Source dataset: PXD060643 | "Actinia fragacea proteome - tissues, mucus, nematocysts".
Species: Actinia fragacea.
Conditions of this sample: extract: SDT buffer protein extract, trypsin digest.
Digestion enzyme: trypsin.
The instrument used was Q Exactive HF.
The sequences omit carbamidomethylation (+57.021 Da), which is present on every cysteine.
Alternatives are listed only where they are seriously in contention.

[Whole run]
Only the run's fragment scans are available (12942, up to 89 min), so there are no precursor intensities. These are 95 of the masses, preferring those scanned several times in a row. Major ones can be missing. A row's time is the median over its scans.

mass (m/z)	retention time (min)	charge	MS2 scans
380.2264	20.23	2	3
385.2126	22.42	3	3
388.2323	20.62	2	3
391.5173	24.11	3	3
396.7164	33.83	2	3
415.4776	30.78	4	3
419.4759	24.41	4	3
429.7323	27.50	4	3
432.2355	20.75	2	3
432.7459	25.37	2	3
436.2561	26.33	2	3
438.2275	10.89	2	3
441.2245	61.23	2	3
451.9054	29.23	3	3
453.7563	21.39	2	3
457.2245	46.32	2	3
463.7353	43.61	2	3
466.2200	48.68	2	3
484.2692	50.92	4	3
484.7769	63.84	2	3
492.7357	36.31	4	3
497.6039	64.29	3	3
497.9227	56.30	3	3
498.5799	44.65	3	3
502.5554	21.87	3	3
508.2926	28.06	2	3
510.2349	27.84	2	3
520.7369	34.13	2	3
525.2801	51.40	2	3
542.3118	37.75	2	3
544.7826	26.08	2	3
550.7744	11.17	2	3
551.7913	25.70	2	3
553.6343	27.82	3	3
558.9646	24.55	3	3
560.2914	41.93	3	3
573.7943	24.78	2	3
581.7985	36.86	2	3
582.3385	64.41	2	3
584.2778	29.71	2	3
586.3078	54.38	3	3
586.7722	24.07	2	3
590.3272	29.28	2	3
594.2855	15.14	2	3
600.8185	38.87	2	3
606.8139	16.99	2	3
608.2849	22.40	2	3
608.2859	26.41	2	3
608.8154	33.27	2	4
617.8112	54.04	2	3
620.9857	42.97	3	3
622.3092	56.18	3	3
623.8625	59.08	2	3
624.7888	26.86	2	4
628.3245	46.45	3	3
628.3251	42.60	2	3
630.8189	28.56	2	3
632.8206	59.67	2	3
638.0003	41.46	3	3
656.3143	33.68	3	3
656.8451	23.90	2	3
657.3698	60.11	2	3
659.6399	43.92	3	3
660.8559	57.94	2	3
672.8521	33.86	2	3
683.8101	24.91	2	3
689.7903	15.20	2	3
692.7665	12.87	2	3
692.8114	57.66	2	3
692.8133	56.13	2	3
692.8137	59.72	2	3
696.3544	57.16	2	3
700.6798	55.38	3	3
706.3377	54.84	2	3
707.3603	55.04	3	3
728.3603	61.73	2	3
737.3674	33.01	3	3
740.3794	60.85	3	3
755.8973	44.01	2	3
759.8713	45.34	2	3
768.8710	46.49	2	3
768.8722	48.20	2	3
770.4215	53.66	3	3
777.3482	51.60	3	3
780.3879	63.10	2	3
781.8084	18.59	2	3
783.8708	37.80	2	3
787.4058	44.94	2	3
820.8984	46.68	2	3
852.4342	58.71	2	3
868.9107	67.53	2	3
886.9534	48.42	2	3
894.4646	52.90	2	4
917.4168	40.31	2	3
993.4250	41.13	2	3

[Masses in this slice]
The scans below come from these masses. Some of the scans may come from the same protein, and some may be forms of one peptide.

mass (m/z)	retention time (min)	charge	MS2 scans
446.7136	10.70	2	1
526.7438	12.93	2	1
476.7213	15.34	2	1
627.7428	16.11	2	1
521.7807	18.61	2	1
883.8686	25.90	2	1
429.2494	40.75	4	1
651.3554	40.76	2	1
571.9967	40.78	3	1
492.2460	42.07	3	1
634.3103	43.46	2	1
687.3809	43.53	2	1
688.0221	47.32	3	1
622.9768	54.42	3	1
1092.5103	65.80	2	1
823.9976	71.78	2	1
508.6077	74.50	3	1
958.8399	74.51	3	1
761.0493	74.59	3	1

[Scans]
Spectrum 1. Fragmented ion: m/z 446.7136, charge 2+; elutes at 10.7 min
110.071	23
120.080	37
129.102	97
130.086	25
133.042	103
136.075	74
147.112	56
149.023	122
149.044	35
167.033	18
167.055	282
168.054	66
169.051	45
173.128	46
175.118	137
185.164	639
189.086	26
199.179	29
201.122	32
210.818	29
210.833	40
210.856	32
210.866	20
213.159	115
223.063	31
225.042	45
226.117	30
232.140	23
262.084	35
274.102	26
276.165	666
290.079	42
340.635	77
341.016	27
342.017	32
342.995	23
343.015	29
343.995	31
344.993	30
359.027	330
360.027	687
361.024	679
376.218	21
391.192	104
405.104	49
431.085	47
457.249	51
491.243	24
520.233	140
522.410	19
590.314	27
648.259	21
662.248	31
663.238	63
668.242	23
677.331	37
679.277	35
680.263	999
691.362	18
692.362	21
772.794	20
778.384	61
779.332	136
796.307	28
Proposed peptide: IVCEDTR - 0.99
From: Uncharacterized protein LOC116305581 (LOC116305581, A0A6P8J0A0, Actinia tenebrosa)
Peak identities: 175.12 -> y1; 276.17 -> y2; 391.19 -> y3; 520.23 -> y4; 680.26 -> y5; 340.64 -> y5²⁺; 779.33 -> y6; 213.16 -> b2; 662.25 -> y5-H2O; 663.24 -> y5-NH3; 185.16 -> a2; 262.08 -> internal-CE-CO; 290.08 -> internal-CE; 405.10 -> internal-CED; 133.04 -> Imm-C(cam)

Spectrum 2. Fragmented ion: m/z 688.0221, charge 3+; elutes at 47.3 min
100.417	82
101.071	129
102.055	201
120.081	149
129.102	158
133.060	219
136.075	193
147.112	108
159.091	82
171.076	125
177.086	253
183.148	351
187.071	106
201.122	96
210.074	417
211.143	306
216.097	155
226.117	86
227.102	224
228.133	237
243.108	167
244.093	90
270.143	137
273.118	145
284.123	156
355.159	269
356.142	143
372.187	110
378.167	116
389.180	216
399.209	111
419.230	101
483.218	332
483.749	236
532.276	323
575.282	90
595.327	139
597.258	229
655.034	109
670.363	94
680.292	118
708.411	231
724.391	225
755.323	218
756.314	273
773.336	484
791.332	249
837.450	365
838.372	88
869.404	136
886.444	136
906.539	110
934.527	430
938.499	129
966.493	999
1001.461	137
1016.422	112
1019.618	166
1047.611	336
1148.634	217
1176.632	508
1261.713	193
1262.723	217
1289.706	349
Proposed peptide: NQRPVIEEPIIPEGAQNTG - 0.99
From: Uncharacterized protein LOC116303478 isoform X1 (LOC116303478, A0A6P8IRM0, Actinia tenebrosa)
Peak identities: 177.09 -> y2; 773.34 -> y8; 243.11 -> b2; 399.21 -> b3; 595.33 -> b5; 708.41 -> b6; 837.45 -> b7; 419.23 -> b7²⁺; 966.49 -> b8; 483.75 -> b8²⁺; 532.28 -> b9²⁺; 1176.63 -> b10; 1289.71 -> b11; 273.12 -> y3-H2O; 755.32 -> y8-H2O; 756.31 -> y8-NH3; 869.40 -> y9-NH3; 938.50 -> a8; 1148.63 -> a10; 1261.71 -> a11; 284.12 -> internal-PEG; 355.16 -> internal-PEGA; 356.14 -> internal-EEP; 483.22 -> internal-PEGAQ; 597.26 -> internal-PEGAQN; 101.07 -> Imm-Q; 102.06 -> Imm-E; 1262.72 -> a11+i

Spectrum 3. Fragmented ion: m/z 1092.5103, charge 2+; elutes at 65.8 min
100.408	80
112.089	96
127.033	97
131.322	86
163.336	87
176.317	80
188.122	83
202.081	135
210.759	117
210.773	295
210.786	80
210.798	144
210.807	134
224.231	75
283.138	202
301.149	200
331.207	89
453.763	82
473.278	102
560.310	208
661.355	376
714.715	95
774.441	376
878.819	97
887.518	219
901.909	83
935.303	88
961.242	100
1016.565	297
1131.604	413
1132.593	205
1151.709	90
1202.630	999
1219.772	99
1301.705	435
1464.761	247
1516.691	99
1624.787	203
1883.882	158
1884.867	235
Proposed peptide: NSVGSDCYVADEIITSAAGVR - 0.90
From: Aminopeptidase W07G4.4 (LOC116302420, A0A6P8IMG4, Actinia tenebrosa)
Peak identities: 331.21 -> y3; 473.28 -> y5; 560.31 -> y6; 661.36 -> y7; 774.44 -> y8; 887.52 -> y9; 1016.57 -> y10; 1131.60 -> y11; 1202.63 -> y12; 1301.71 -> y13; 1464.76 -> y14; 1624.79 -> y15; 1883.88 -> y18; 202.08 -> b2; 301.15 -> b3; 283.14 -> b3-H2O

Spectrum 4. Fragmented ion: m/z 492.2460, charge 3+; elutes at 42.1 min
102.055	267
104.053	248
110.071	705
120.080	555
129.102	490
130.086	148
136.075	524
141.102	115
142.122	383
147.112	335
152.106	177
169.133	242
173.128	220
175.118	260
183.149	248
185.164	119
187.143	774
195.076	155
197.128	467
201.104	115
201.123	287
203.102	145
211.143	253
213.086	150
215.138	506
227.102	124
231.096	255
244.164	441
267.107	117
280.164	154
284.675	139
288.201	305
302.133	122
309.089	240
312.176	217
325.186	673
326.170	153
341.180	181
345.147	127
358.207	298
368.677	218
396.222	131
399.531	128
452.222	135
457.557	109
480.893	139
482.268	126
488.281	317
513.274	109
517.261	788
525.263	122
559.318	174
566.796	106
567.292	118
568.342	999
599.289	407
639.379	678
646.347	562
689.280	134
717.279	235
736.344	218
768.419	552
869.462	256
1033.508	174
Proposed peptide: NPMVPTVHFNYR - 0.90
From: coproporphyrinogen oxidase (LOC116291989, A0A6P8HGW6, Actinia tenebrosa)
Peak identities: 175.12 -> y1; 452.22 -> y3; 599.29 -> y4; 736.34 -> y5; 368.68 -> y5²⁺; 1033.51 -> y8; 517.26 -> y8²⁺; 566.80 -> y9²⁺; 195.08 -> b2-NH3; 104.05 -> Imm-M; 110.07 -> Imm-H; 120.08 -> Imm-F; 136.08 -> Imm-Y

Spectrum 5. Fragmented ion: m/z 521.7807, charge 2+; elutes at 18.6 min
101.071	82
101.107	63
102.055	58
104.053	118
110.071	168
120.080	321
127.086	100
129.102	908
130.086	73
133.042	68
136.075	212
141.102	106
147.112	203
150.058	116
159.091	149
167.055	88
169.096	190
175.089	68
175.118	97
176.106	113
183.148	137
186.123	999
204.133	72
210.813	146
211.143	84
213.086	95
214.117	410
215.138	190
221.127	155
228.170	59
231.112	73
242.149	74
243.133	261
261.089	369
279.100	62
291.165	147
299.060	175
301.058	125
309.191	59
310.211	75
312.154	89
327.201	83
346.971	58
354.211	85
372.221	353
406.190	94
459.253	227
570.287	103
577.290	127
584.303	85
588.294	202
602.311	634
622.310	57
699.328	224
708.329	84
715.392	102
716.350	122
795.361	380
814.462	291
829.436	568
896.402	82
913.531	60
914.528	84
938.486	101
Proposed peptide: NVLQESPAGK - 0.99
From: Microtubule-associated protein futsch-like isoform X1 (LOC116292168, A0A6P8HHH8, Actinia tenebrosa)
Peak identities: 147.11 -> y1; 204.13 -> y2; 372.22 -> y4; 459.25 -> y5; 588.29 -> y6; 716.35 -> y7; 829.44 -> y8; 214.12 -> b2; 327.20 -> b3; 584.30 -> b5; 129.10 -> y1-H2O; 130.09 -> y1-NH3; 354.21 -> y4-H2O; 221.13 -> y5-H2O²⁺; 570.29 -> y6-H2O; 699.33 -> y7-NH3; 309.19 -> b3-H2O; 186.12 -> a2; 101.07 -> Imm-Q; 101.11 -> Imm-K; 102.06 -> Imm-E

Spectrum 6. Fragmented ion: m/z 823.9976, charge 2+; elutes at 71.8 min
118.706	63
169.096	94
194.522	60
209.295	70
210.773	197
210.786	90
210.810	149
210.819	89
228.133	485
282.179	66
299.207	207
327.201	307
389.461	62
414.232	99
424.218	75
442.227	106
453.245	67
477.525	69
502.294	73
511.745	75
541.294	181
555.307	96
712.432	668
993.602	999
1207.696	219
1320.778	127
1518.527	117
Proposed peptide: GGIVIDVPAIPINQLK - 0.90
From: alpha-L-fucosidase (LOC116295976, A0A6P8I4V7, Actinia tenebrosa)
Peak identities: 502.29 -> y4; 712.43 -> y6; 993.60 -> y9; 1207.70 -> y11; 1320.78 -> y12; 228.13 -> b3; 327.20 -> b4; 555.31 -> b6; 299.21 -> a4; 169.10 -> internal-PA; 282.18 -> internal-PAI; 453.25 -> internal-PINQ

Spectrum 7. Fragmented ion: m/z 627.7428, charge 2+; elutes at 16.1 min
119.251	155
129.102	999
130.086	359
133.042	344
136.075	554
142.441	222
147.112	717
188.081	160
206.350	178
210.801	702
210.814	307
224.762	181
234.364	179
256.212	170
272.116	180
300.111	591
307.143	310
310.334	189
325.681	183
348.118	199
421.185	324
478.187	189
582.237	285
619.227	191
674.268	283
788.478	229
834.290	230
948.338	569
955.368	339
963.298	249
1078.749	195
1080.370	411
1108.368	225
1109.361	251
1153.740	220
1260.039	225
Proposed peptide: unknown

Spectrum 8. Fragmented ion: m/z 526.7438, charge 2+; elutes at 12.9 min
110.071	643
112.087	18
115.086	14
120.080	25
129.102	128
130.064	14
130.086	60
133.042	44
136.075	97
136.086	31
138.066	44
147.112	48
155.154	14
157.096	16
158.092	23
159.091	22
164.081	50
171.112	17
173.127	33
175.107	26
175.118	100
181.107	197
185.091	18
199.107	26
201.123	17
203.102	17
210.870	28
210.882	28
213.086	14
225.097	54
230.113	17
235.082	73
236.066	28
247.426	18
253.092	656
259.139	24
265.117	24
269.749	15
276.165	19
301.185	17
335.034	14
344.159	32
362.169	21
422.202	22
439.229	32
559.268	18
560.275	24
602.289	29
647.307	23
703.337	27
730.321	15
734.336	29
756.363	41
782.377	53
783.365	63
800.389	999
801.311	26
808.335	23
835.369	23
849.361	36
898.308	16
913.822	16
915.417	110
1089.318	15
Proposed peptide: HDPTYYTR - 0.99
From: coproporphyrinogen oxidase (LOC116291989, A0A6P8HGW6, Actinia tenebrosa)
Peak identities: 175.12 -> y1; 276.17 -> y2; 439.23 -> y3; 602.29 -> y4; 703.34 -> y5; 800.39 -> y6; 915.42 -> y7; 253.09 -> b2; 158.09 -> y1-NH3; 259.14 -> y2-NH3; 422.20 -> y3-NH3; 782.38 -> y6-H2O; 783.37 -> y6-NH3; 235.08 -> b2-H2O; 225.10 -> a2; 171.11 -> internal-PT-CO; 185.09 -> internal-DP-CO; 199.11 -> internal-PT; 213.09 -> internal-DP; 265.12 -> internal-TY; 344.16 -> internal-PTY-H2O; 362.17 -> internal-PTY; 110.07 -> Imm-H; 112.09 -> Imm-R-NH3; 136.08 -> Imm-Y

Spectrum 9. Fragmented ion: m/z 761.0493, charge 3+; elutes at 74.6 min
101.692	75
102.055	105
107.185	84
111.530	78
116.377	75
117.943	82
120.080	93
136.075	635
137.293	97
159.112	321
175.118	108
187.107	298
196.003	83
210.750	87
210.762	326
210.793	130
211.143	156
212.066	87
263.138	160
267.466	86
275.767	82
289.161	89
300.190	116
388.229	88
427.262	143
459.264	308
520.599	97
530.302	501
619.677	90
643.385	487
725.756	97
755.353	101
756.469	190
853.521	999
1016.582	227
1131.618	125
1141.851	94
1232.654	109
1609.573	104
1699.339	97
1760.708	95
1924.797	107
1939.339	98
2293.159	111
Proposed peptide: SVLADESAFETDYPLLAAVNR - 0.99
From: Aminopeptidase W07G4.4 (LOC116302420, A0A6P8IMG4, Actinia tenebrosa)
Peak identities: 175.12 -> y1; 289.16 -> y2; 388.23 -> y3; 459.26 -> y4; 530.30 -> y5; 643.39 -> y6; 756.47 -> y7; 853.52 -> y8; 427.26 -> y8²⁺; 1016.58 -> y9; 1131.62 -> y10; 1232.65 -> y11; 187.11 -> b2; 300.19 -> b3; 755.35 -> b8-H2O; 159.11 -> a2; 211.14 -> internal-PL; 102.06 -> Imm-E; 120.08 -> Imm-F; 136.08 -> Imm-Y

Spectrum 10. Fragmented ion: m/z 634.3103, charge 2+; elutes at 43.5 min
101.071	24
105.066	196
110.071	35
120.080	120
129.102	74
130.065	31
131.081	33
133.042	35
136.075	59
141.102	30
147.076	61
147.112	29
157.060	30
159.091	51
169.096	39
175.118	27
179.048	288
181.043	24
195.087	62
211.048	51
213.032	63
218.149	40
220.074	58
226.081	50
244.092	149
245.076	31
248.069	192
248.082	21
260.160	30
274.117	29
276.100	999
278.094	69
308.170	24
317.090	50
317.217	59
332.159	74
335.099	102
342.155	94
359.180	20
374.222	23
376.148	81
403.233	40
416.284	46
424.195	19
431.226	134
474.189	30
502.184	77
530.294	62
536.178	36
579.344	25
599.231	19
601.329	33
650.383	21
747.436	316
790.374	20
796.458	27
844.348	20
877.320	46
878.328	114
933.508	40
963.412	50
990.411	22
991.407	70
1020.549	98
Proposed peptide: SCSWPAYLVGK - 0.98
From: Alpha-galactosidase (LOC116299921, A0A6P8I8V6, Actinia tenebrosa)
Peak identities: 147.11 -> y1; 416.28 -> y4; 579.34 -> y5; 650.38 -> y6; 747.44 -> y7; 374.22 -> y7²⁺; 933.51 -> y8; 1020.55 -> y9; 248.07 -> b2; 335.10 -> b3; 129.10 -> y1-H2O; 317.09 -> b3-H2O; 220.07 -> a2; 332.16 -> internal-PAY; 601.33 -> internal-PAYLVG; 133.04 -> Imm-C(cam); 136.08 -> Imm-Y; 159.09 -> Imm-W

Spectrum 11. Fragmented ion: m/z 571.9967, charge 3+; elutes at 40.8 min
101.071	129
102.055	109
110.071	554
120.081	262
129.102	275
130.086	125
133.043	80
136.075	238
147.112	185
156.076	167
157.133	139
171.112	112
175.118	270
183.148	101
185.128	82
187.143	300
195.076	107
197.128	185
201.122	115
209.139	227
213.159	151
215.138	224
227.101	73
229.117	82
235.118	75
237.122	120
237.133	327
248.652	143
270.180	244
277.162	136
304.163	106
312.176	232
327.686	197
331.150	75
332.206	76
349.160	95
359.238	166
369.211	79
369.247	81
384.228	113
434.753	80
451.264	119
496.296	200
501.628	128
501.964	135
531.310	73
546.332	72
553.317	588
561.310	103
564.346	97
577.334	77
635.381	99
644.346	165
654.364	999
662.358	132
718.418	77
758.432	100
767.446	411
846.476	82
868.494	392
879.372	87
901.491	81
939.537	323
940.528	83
Proposed peptide: NPHVITIATLTGHAIR - 0.99
From: Aminopeptidase W07G4.4 (LOC116302420, A0A6P8IMG4, Actinia tenebrosa)
Peak identities: 175.12 -> y1; 359.24 -> y3; 496.30 -> y4; 248.65 -> y4²⁺; 553.32 -> y5; 277.16 -> y5²⁺; 654.36 -> y6; 327.69 -> y6²⁺; 767.45 -> y7; 384.23 -> y7²⁺; 868.49 -> y8; 434.75 -> y8²⁺; 939.54 -> y9; 577.33 -> y11²⁺; 501.63 -> y14³⁺; 349.16 -> b3; 561.31 -> b5; 662.36 -> b6; 846.48 -> b8; 195.08 -> b2-NH3; 331.15 -> b3-H2O; 644.35 -> b6-H2O; 157.13 -> internal-IA-CO; 185.13 -> internal-IA; 187.14 -> internal-IT-CO; 197.13 -> internal-IT-H2O; 209.14 -> internal-HV-CO; 213.16 -> internal-VI; 215.14 -> internal-IT; 235.12 -> internal-PH; 237.13 -> internal-HV; 451.26 -> internal-HVIT; 110.07 -> Imm-H; 501.96 -> y14³⁺+i

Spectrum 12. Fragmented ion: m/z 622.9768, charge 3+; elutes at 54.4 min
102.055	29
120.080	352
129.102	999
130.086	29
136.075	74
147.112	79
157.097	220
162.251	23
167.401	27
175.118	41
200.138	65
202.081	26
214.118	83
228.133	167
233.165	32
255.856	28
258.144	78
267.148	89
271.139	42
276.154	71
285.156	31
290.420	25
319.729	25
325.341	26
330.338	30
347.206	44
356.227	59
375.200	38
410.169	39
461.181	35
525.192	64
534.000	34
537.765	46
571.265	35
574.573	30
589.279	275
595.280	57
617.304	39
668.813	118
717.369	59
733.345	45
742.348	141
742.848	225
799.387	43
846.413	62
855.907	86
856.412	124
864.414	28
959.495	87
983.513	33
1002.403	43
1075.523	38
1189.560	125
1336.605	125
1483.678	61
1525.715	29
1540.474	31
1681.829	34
Proposed peptide: GVGGIFFDDLEKPSEEK - 0.99
From: coproporphyrinogen oxidase (LOC116291989, A0A6P8HGW6, Actinia tenebrosa)
Peak identities: 147.11 -> y1; 276.15 -> y2; 589.28 -> y5; 717.37 -> y6; 846.41 -> y7; 959.50 -> y8; 537.77 -> y9²⁺; 1189.56 -> y10; 595.28 -> y10²⁺; 1336.61 -> y11; 668.81 -> y11²⁺; 1483.68 -> y12; 742.35 -> y12²⁺; 855.91 -> y15²⁺; 157.10 -> b2; 214.12 -> b3; 271.14 -> b4; 130.09 -> y1-NH3; 258.14 -> y2-H2O; 571.27 -> y5-H2O; 733.35 -> y12-H2O²⁺; 129.10 -> a2; 617.30 -> precursor-NH3³⁺; 228.13 -> internal-GGI; 375.20 -> internal-GGIF; 410.17 -> internal-FFD; 525.19 -> internal-FFDD; 102.06 -> Imm-E; 120.08 -> Imm-F; 742.85 -> y12²⁺+i; 856.41 -> y15²⁺+i

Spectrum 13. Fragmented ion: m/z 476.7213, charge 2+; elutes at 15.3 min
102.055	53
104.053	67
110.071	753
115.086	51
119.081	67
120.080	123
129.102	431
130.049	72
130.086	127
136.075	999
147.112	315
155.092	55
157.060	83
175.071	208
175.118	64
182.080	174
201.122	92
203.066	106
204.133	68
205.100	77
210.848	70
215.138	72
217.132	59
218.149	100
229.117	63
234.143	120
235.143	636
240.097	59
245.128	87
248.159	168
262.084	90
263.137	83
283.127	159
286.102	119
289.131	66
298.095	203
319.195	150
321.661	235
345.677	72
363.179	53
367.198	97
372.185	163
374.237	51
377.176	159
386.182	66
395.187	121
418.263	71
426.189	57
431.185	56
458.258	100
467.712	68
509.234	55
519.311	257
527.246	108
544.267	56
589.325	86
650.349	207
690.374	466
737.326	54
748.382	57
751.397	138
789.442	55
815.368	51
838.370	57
Proposed peptide: HCKPFTY - 0.40 / anything else - 0.60
From: KappaPI-actitoxin-Avd3e-like (LOC116295041, A0A6P8HTQ4, Actinia tenebrosa), if the peptide is right
Peak identities: 182.08 -> y1; 283.13 -> y2; 527.25 -> y4; 815.37 -> y6; 298.10 -> b2; 426.19 -> b3; 386.18 -> b6²⁺; 509.23 -> y4-H2O; 377.18 -> b6-H2O²⁺; 467.71 -> precursor-H2O²⁺; 110.07 -> Imm-H; 120.08 -> Imm-F; 136.08 -> Imm-Y

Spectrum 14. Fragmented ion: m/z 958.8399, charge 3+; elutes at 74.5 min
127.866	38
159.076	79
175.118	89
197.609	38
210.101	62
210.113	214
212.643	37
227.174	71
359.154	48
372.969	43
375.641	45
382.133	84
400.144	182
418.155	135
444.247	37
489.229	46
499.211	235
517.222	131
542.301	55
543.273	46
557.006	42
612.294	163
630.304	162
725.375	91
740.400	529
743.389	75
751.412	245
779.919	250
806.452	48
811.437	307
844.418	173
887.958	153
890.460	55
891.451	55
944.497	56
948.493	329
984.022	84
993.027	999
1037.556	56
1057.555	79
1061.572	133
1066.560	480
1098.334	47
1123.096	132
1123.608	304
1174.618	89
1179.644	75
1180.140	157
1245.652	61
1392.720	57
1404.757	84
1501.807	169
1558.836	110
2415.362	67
Proposed peptide: SAGSDVLLFPLSEGPPFVIHAPTGPVNR - 0.99
From: Aminopeptidase W07G4.4 (LOC116302420, A0A6P8IMG4, Actinia tenebrosa)
Peak identities: 175.12 -> y1; 542.30 -> y5; 740.40 -> y7; 811.44 -> y8; 948.49 -> y9; 1061.57 -> y10; 1404.76 -> y13; 1501.81 -> y14; 751.41 -> y14²⁺; 1558.84 -> y15; 779.92 -> y15²⁺; 887.96 -> y17²⁺; 944.50 -> y18²⁺; 993.03 -> y19²⁺; 1066.56 -> y20²⁺; 1123.10 -> y21²⁺; 1179.64 -> y22²⁺; 159.08 -> b2; 418.16 -> b5; 517.22 -> b6; 630.30 -> b7; 743.39 -> b8; 890.46 -> b9; 984.02 -> y19-H2O²⁺; 1057.56 -> y20-H2O²⁺; 400.14 -> b5-H2O; 499.21 -> b6-H2O; 612.29 -> b7-H2O; 725.38 -> b8-H2O; 489.23 -> a6; 227.17 -> internal-LL; 359.15 -> internal-GSDV; 1123.61 -> y21²⁺+i; 1180.14 -> y22²⁺+i

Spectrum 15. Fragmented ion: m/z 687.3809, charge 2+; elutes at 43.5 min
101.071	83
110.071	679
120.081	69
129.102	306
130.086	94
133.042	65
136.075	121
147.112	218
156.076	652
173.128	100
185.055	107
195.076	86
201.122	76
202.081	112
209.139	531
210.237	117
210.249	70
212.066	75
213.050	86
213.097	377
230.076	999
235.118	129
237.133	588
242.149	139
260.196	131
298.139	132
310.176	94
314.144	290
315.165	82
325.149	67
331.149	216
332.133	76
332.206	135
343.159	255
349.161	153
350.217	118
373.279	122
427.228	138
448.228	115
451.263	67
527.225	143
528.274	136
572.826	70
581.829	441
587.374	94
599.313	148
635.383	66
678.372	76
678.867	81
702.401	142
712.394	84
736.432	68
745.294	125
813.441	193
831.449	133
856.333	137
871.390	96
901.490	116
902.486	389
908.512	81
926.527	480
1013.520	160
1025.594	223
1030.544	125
Against scan 11, the neutral mass is about 340.22 Da lighter. Shared peaks include that scan's b3. Shifted by that mass: that scan's y4 to 156.08 (y1 here), y5 to 213.10 (y2 here), y6 to 314.14 (y3 here), y7 to 427.23 (y4 here), y8 to 528.27 (y5 here).
Proposed peptide: NPHVITIATLTGH - 0.99
From: Aminopeptidase W07G4.4 (LOC116302420, A0A6P8IMG4, Actinia tenebrosa)
Peak identities: 156.08 -> y1; 213.10 -> y2; 314.14 -> y3; 427.23 -> y4; 528.27 -> y5; 599.31 -> y6; 712.39 -> y7; 813.44 -> y8; 926.53 -> y9; 1025.59 -> y10; 581.83 -> y11²⁺; 349.16 -> b3; 448.23 -> b4; 908.51 -> y9-H2O; 195.08 -> b2-NH3; 331.15 -> b3-H2O; 332.13 -> b3-NH3; 678.37 -> precursor-H2O²⁺; 678.87 -> precursor-NH3²⁺; 209.14 -> internal-HV-CO; 235.12 -> internal-PH; 237.13 -> internal-HV; 350.22 -> internal-HVI; 451.26 -> internal-HVIT; 110.07 -> Imm-H

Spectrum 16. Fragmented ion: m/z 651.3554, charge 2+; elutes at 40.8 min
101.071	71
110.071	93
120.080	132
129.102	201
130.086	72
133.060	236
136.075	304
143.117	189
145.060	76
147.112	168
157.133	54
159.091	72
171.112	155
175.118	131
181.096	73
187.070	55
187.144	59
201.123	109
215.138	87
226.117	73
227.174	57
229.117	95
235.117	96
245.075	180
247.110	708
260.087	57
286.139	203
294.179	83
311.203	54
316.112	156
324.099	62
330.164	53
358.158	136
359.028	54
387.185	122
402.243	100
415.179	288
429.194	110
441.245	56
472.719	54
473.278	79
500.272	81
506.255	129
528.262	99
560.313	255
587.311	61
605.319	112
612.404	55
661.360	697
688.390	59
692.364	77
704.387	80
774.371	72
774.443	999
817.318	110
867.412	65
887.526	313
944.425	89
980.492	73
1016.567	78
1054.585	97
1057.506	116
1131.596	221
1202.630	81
Against scan 3, this peptide measures about 882.31 Da lighter. The peaks in common include that scan's y5, y6, y7, y8, y9, y10, y11 and y12.
Proposed peptide: VADEIITSAAGVR - 0.99
From: Aminopeptidase W07G4.4 (LOC116302420, A0A6P8IMG4, Actinia tenebrosa)
Peak identities: 175.12 -> y1; 402.24 -> y4; 473.28 -> y5; 560.31 -> y6; 661.36 -> y7; 774.44 -> y8; 887.53 -> y9; 1016.57 -> y10; 1131.60 -> y11; 1202.63 -> y12; 171.11 -> b2; 286.14 -> b3; 415.18 -> b4; 528.26 -> b5; 500.27 -> y10-NH3²⁺; 143.12 -> a2; 387.19 -> a4; 187.07 -> internal-AD; 187.14 -> internal-IT-CO; 215.14 -> internal-IT; 227.17 -> internal-II; 245.08 -> internal-DE; 316.11 -> internal-ADE; 358.16 -> internal-DEI; 429.19 -> internal-ADEI

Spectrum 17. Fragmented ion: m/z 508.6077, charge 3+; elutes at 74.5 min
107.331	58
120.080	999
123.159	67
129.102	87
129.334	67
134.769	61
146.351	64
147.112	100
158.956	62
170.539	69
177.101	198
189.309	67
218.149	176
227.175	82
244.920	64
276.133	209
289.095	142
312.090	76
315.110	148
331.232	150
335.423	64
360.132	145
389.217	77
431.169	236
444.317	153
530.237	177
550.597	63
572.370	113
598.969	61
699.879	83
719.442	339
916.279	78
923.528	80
Proposed peptide: CGAAAVAGFFQILAK - 0.99
From: Aminopeptidase W07G4.4 (LOC116302420, A0A6P8IMG4, Actinia tenebrosa)
Peak identities: 147.11 -> y1; 218.15 -> y2; 331.23 -> y3; 444.32 -> y4; 572.37 -> y5; 719.44 -> y6; 923.53 -> y8; 289.10 -> b3; 360.13 -> b4; 431.17 -> b5; 530.24 -> b6; 129.10 -> y1-H2O; 227.18 -> internal-IL; 276.13 -> internal-FQ; 389.22 -> internal-FQI; 120.08 -> Imm-F

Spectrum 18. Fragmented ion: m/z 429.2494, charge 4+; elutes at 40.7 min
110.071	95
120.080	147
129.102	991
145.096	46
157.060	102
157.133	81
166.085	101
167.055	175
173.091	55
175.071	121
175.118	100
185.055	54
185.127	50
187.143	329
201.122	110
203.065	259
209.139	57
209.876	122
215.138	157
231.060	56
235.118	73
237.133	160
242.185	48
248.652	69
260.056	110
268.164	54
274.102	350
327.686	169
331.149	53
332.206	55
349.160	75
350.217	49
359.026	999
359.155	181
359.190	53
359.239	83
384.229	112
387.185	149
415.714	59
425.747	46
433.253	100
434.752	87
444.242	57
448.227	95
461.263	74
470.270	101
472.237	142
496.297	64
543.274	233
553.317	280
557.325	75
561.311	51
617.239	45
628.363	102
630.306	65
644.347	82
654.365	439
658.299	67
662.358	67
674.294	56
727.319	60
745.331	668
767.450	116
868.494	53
The same neutral mass as scan 11, at another charge and at about the same time. The peaks in common include that scan's y4²⁺, y5, y6, y6²⁺, y7, y7²⁺, y8 and y8²⁺.
Proposed peptide: NPHVITIATLTGHAIR - 0.99
From: Aminopeptidase W07G4.4 (LOC116302420, A0A6P8IMG4, Actinia tenebrosa)
Peak identities: 175.12 -> y1; 359.24 -> y3; 496.30 -> y4; 248.65 -> y4²⁺; 553.32 -> y5; 654.37 -> y6; 327.69 -> y6²⁺; 767.45 -> y7; 384.23 -> y7²⁺; 868.49 -> y8; 434.75 -> y8²⁺; 470.27 -> y9²⁺; 349.16 -> b3; 448.23 -> b4; 561.31 -> b5; 662.36 -> b6; 425.75 -> y8-H2O²⁺; 461.26 -> y9-H2O²⁺; 331.15 -> b3-H2O; 644.35 -> b6-H2O; 350.22 -> internal-HVI; 110.07 -> Imm-H

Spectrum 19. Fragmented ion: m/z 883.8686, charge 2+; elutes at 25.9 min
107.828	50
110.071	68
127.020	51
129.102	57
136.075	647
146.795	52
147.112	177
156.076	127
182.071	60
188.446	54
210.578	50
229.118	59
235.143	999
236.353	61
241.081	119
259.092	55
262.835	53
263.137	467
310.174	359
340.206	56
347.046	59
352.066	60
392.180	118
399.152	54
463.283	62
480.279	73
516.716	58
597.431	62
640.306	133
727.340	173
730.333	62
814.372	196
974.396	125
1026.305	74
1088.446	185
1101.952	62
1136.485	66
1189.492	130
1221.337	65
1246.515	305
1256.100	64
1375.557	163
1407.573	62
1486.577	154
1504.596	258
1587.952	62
Proposed peptide: YVEEGTNCSSCGIYK - 0.99
From: Uncharacterized protein LOC116307463 (LOC116307463, A0A6P8J9S9, Actinia tenebrosa)
Peak identities: 147.11 -> y1; 310.17 -> y2; 480.28 -> y4; 640.31 -> y5; 727.34 -> y6; 814.37 -> y7; 974.40 -> y8; 1088.45 -> y9; 1189.49 -> y10; 1246.52 -> y11; 1375.56 -> y12; 1504.60 -> y13; 263.14 -> b2; 392.18 -> b3; 129.10 -> y1-H2O; 1486.58 -> y13-H2O; 235.14 -> a2; 229.12 -> internal-VE; 241.08 -> internal-EE-H2O; 259.09 -> internal-EE; 136.08 -> Imm-Y

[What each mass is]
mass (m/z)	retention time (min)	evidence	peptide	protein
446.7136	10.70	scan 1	IVCEDTR	Uncharacterized protein LOC116305581 (A0A6P8J0A0)
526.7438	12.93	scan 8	HDPTYYTR	coproporphyrinogen oxidase (A0A6P8HGW6)
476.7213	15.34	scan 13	HCKPFTY (only a guess)	KappaPI-actitoxin-Avd3e-like (A0A6P8HTQ4), if the peptide is right
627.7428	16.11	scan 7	unlabelled	-
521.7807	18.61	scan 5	NVLQESPAGK	Microtubule-associated protein futsch-like isoform X1 (A0A6P8HHH8)
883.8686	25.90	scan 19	YVEEGTNCSSCGIYK	Uncharacterized protein LOC116307463 (A0A6P8J9S9)
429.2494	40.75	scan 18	NPHVITIATLTGHAIR	Aminopeptidase W07G4.4 (A0A6P8IMG4)
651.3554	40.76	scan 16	VADEIITSAAGVR	Aminopeptidase W07G4.4 (A0A6P8IMG4)
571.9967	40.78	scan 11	NPHVITIATLTGHAIR	Aminopeptidase W07G4.4 (A0A6P8IMG4)
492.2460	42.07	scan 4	NPMVPTVHFNYR	coproporphyrinogen oxidase (A0A6P8HGW6)
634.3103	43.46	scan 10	SCSWPAYLVGK	Alpha-galactosidase (A0A6P8I8V6)
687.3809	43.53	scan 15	NPHVITIATLTGH	Aminopeptidase W07G4.4 (A0A6P8IMG4)
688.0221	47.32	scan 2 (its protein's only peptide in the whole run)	NQRPVIEEPIIPEGAQNTG	Uncharacterized protein LOC116303478 isoform X1 (A0A6P8IRM0) (rests on one peptide)
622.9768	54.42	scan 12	GVGGIFFDDLEKPSEEK	coproporphyrinogen oxidase (A0A6P8HGW6)
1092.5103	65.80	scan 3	NSVGSDCYVADEIITSAAGVR	Aminopeptidase W07G4.4 (A0A6P8IMG4)
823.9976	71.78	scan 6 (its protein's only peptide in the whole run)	GGIVIDVPAIPINQLK	alpha-L-fucosidase (A0A6P8I4V7) (rests on one peptide)
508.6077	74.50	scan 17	CGAAAVAGFFQILAK	Aminopeptidase W07G4.4 (A0A6P8IMG4)
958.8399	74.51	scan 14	SAGSDVLLFPLSEGPPFVIHAPTGPVNR	Aminopeptidase W07G4.4 (A0A6P8IMG4)
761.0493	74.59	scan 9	SVLADESAFETDYPLLAAVNR	Aminopeptidase W07G4.4 (A0A6P8IMG4)

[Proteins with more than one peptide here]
- Scans 3, 9, 11, 14, 15, 16, 17 and 18: 7 peptides of Aminopeptidase W07G4.4 (LOC116302420, A0A6P8IMG4, Actinia tenebrosa). These scans cover residues 55-82, 210-230, 287-301, 318-338 and 368-383 of its 514 residues.
- Scans 4, 8 and 12: 3 peptides of coproporphyrinogen oxidase (LOC116291989, A0A6P8HGW6, Actinia tenebrosa). These scans cover residues 168-179, 224-231 and 250-266 of its 371 residues.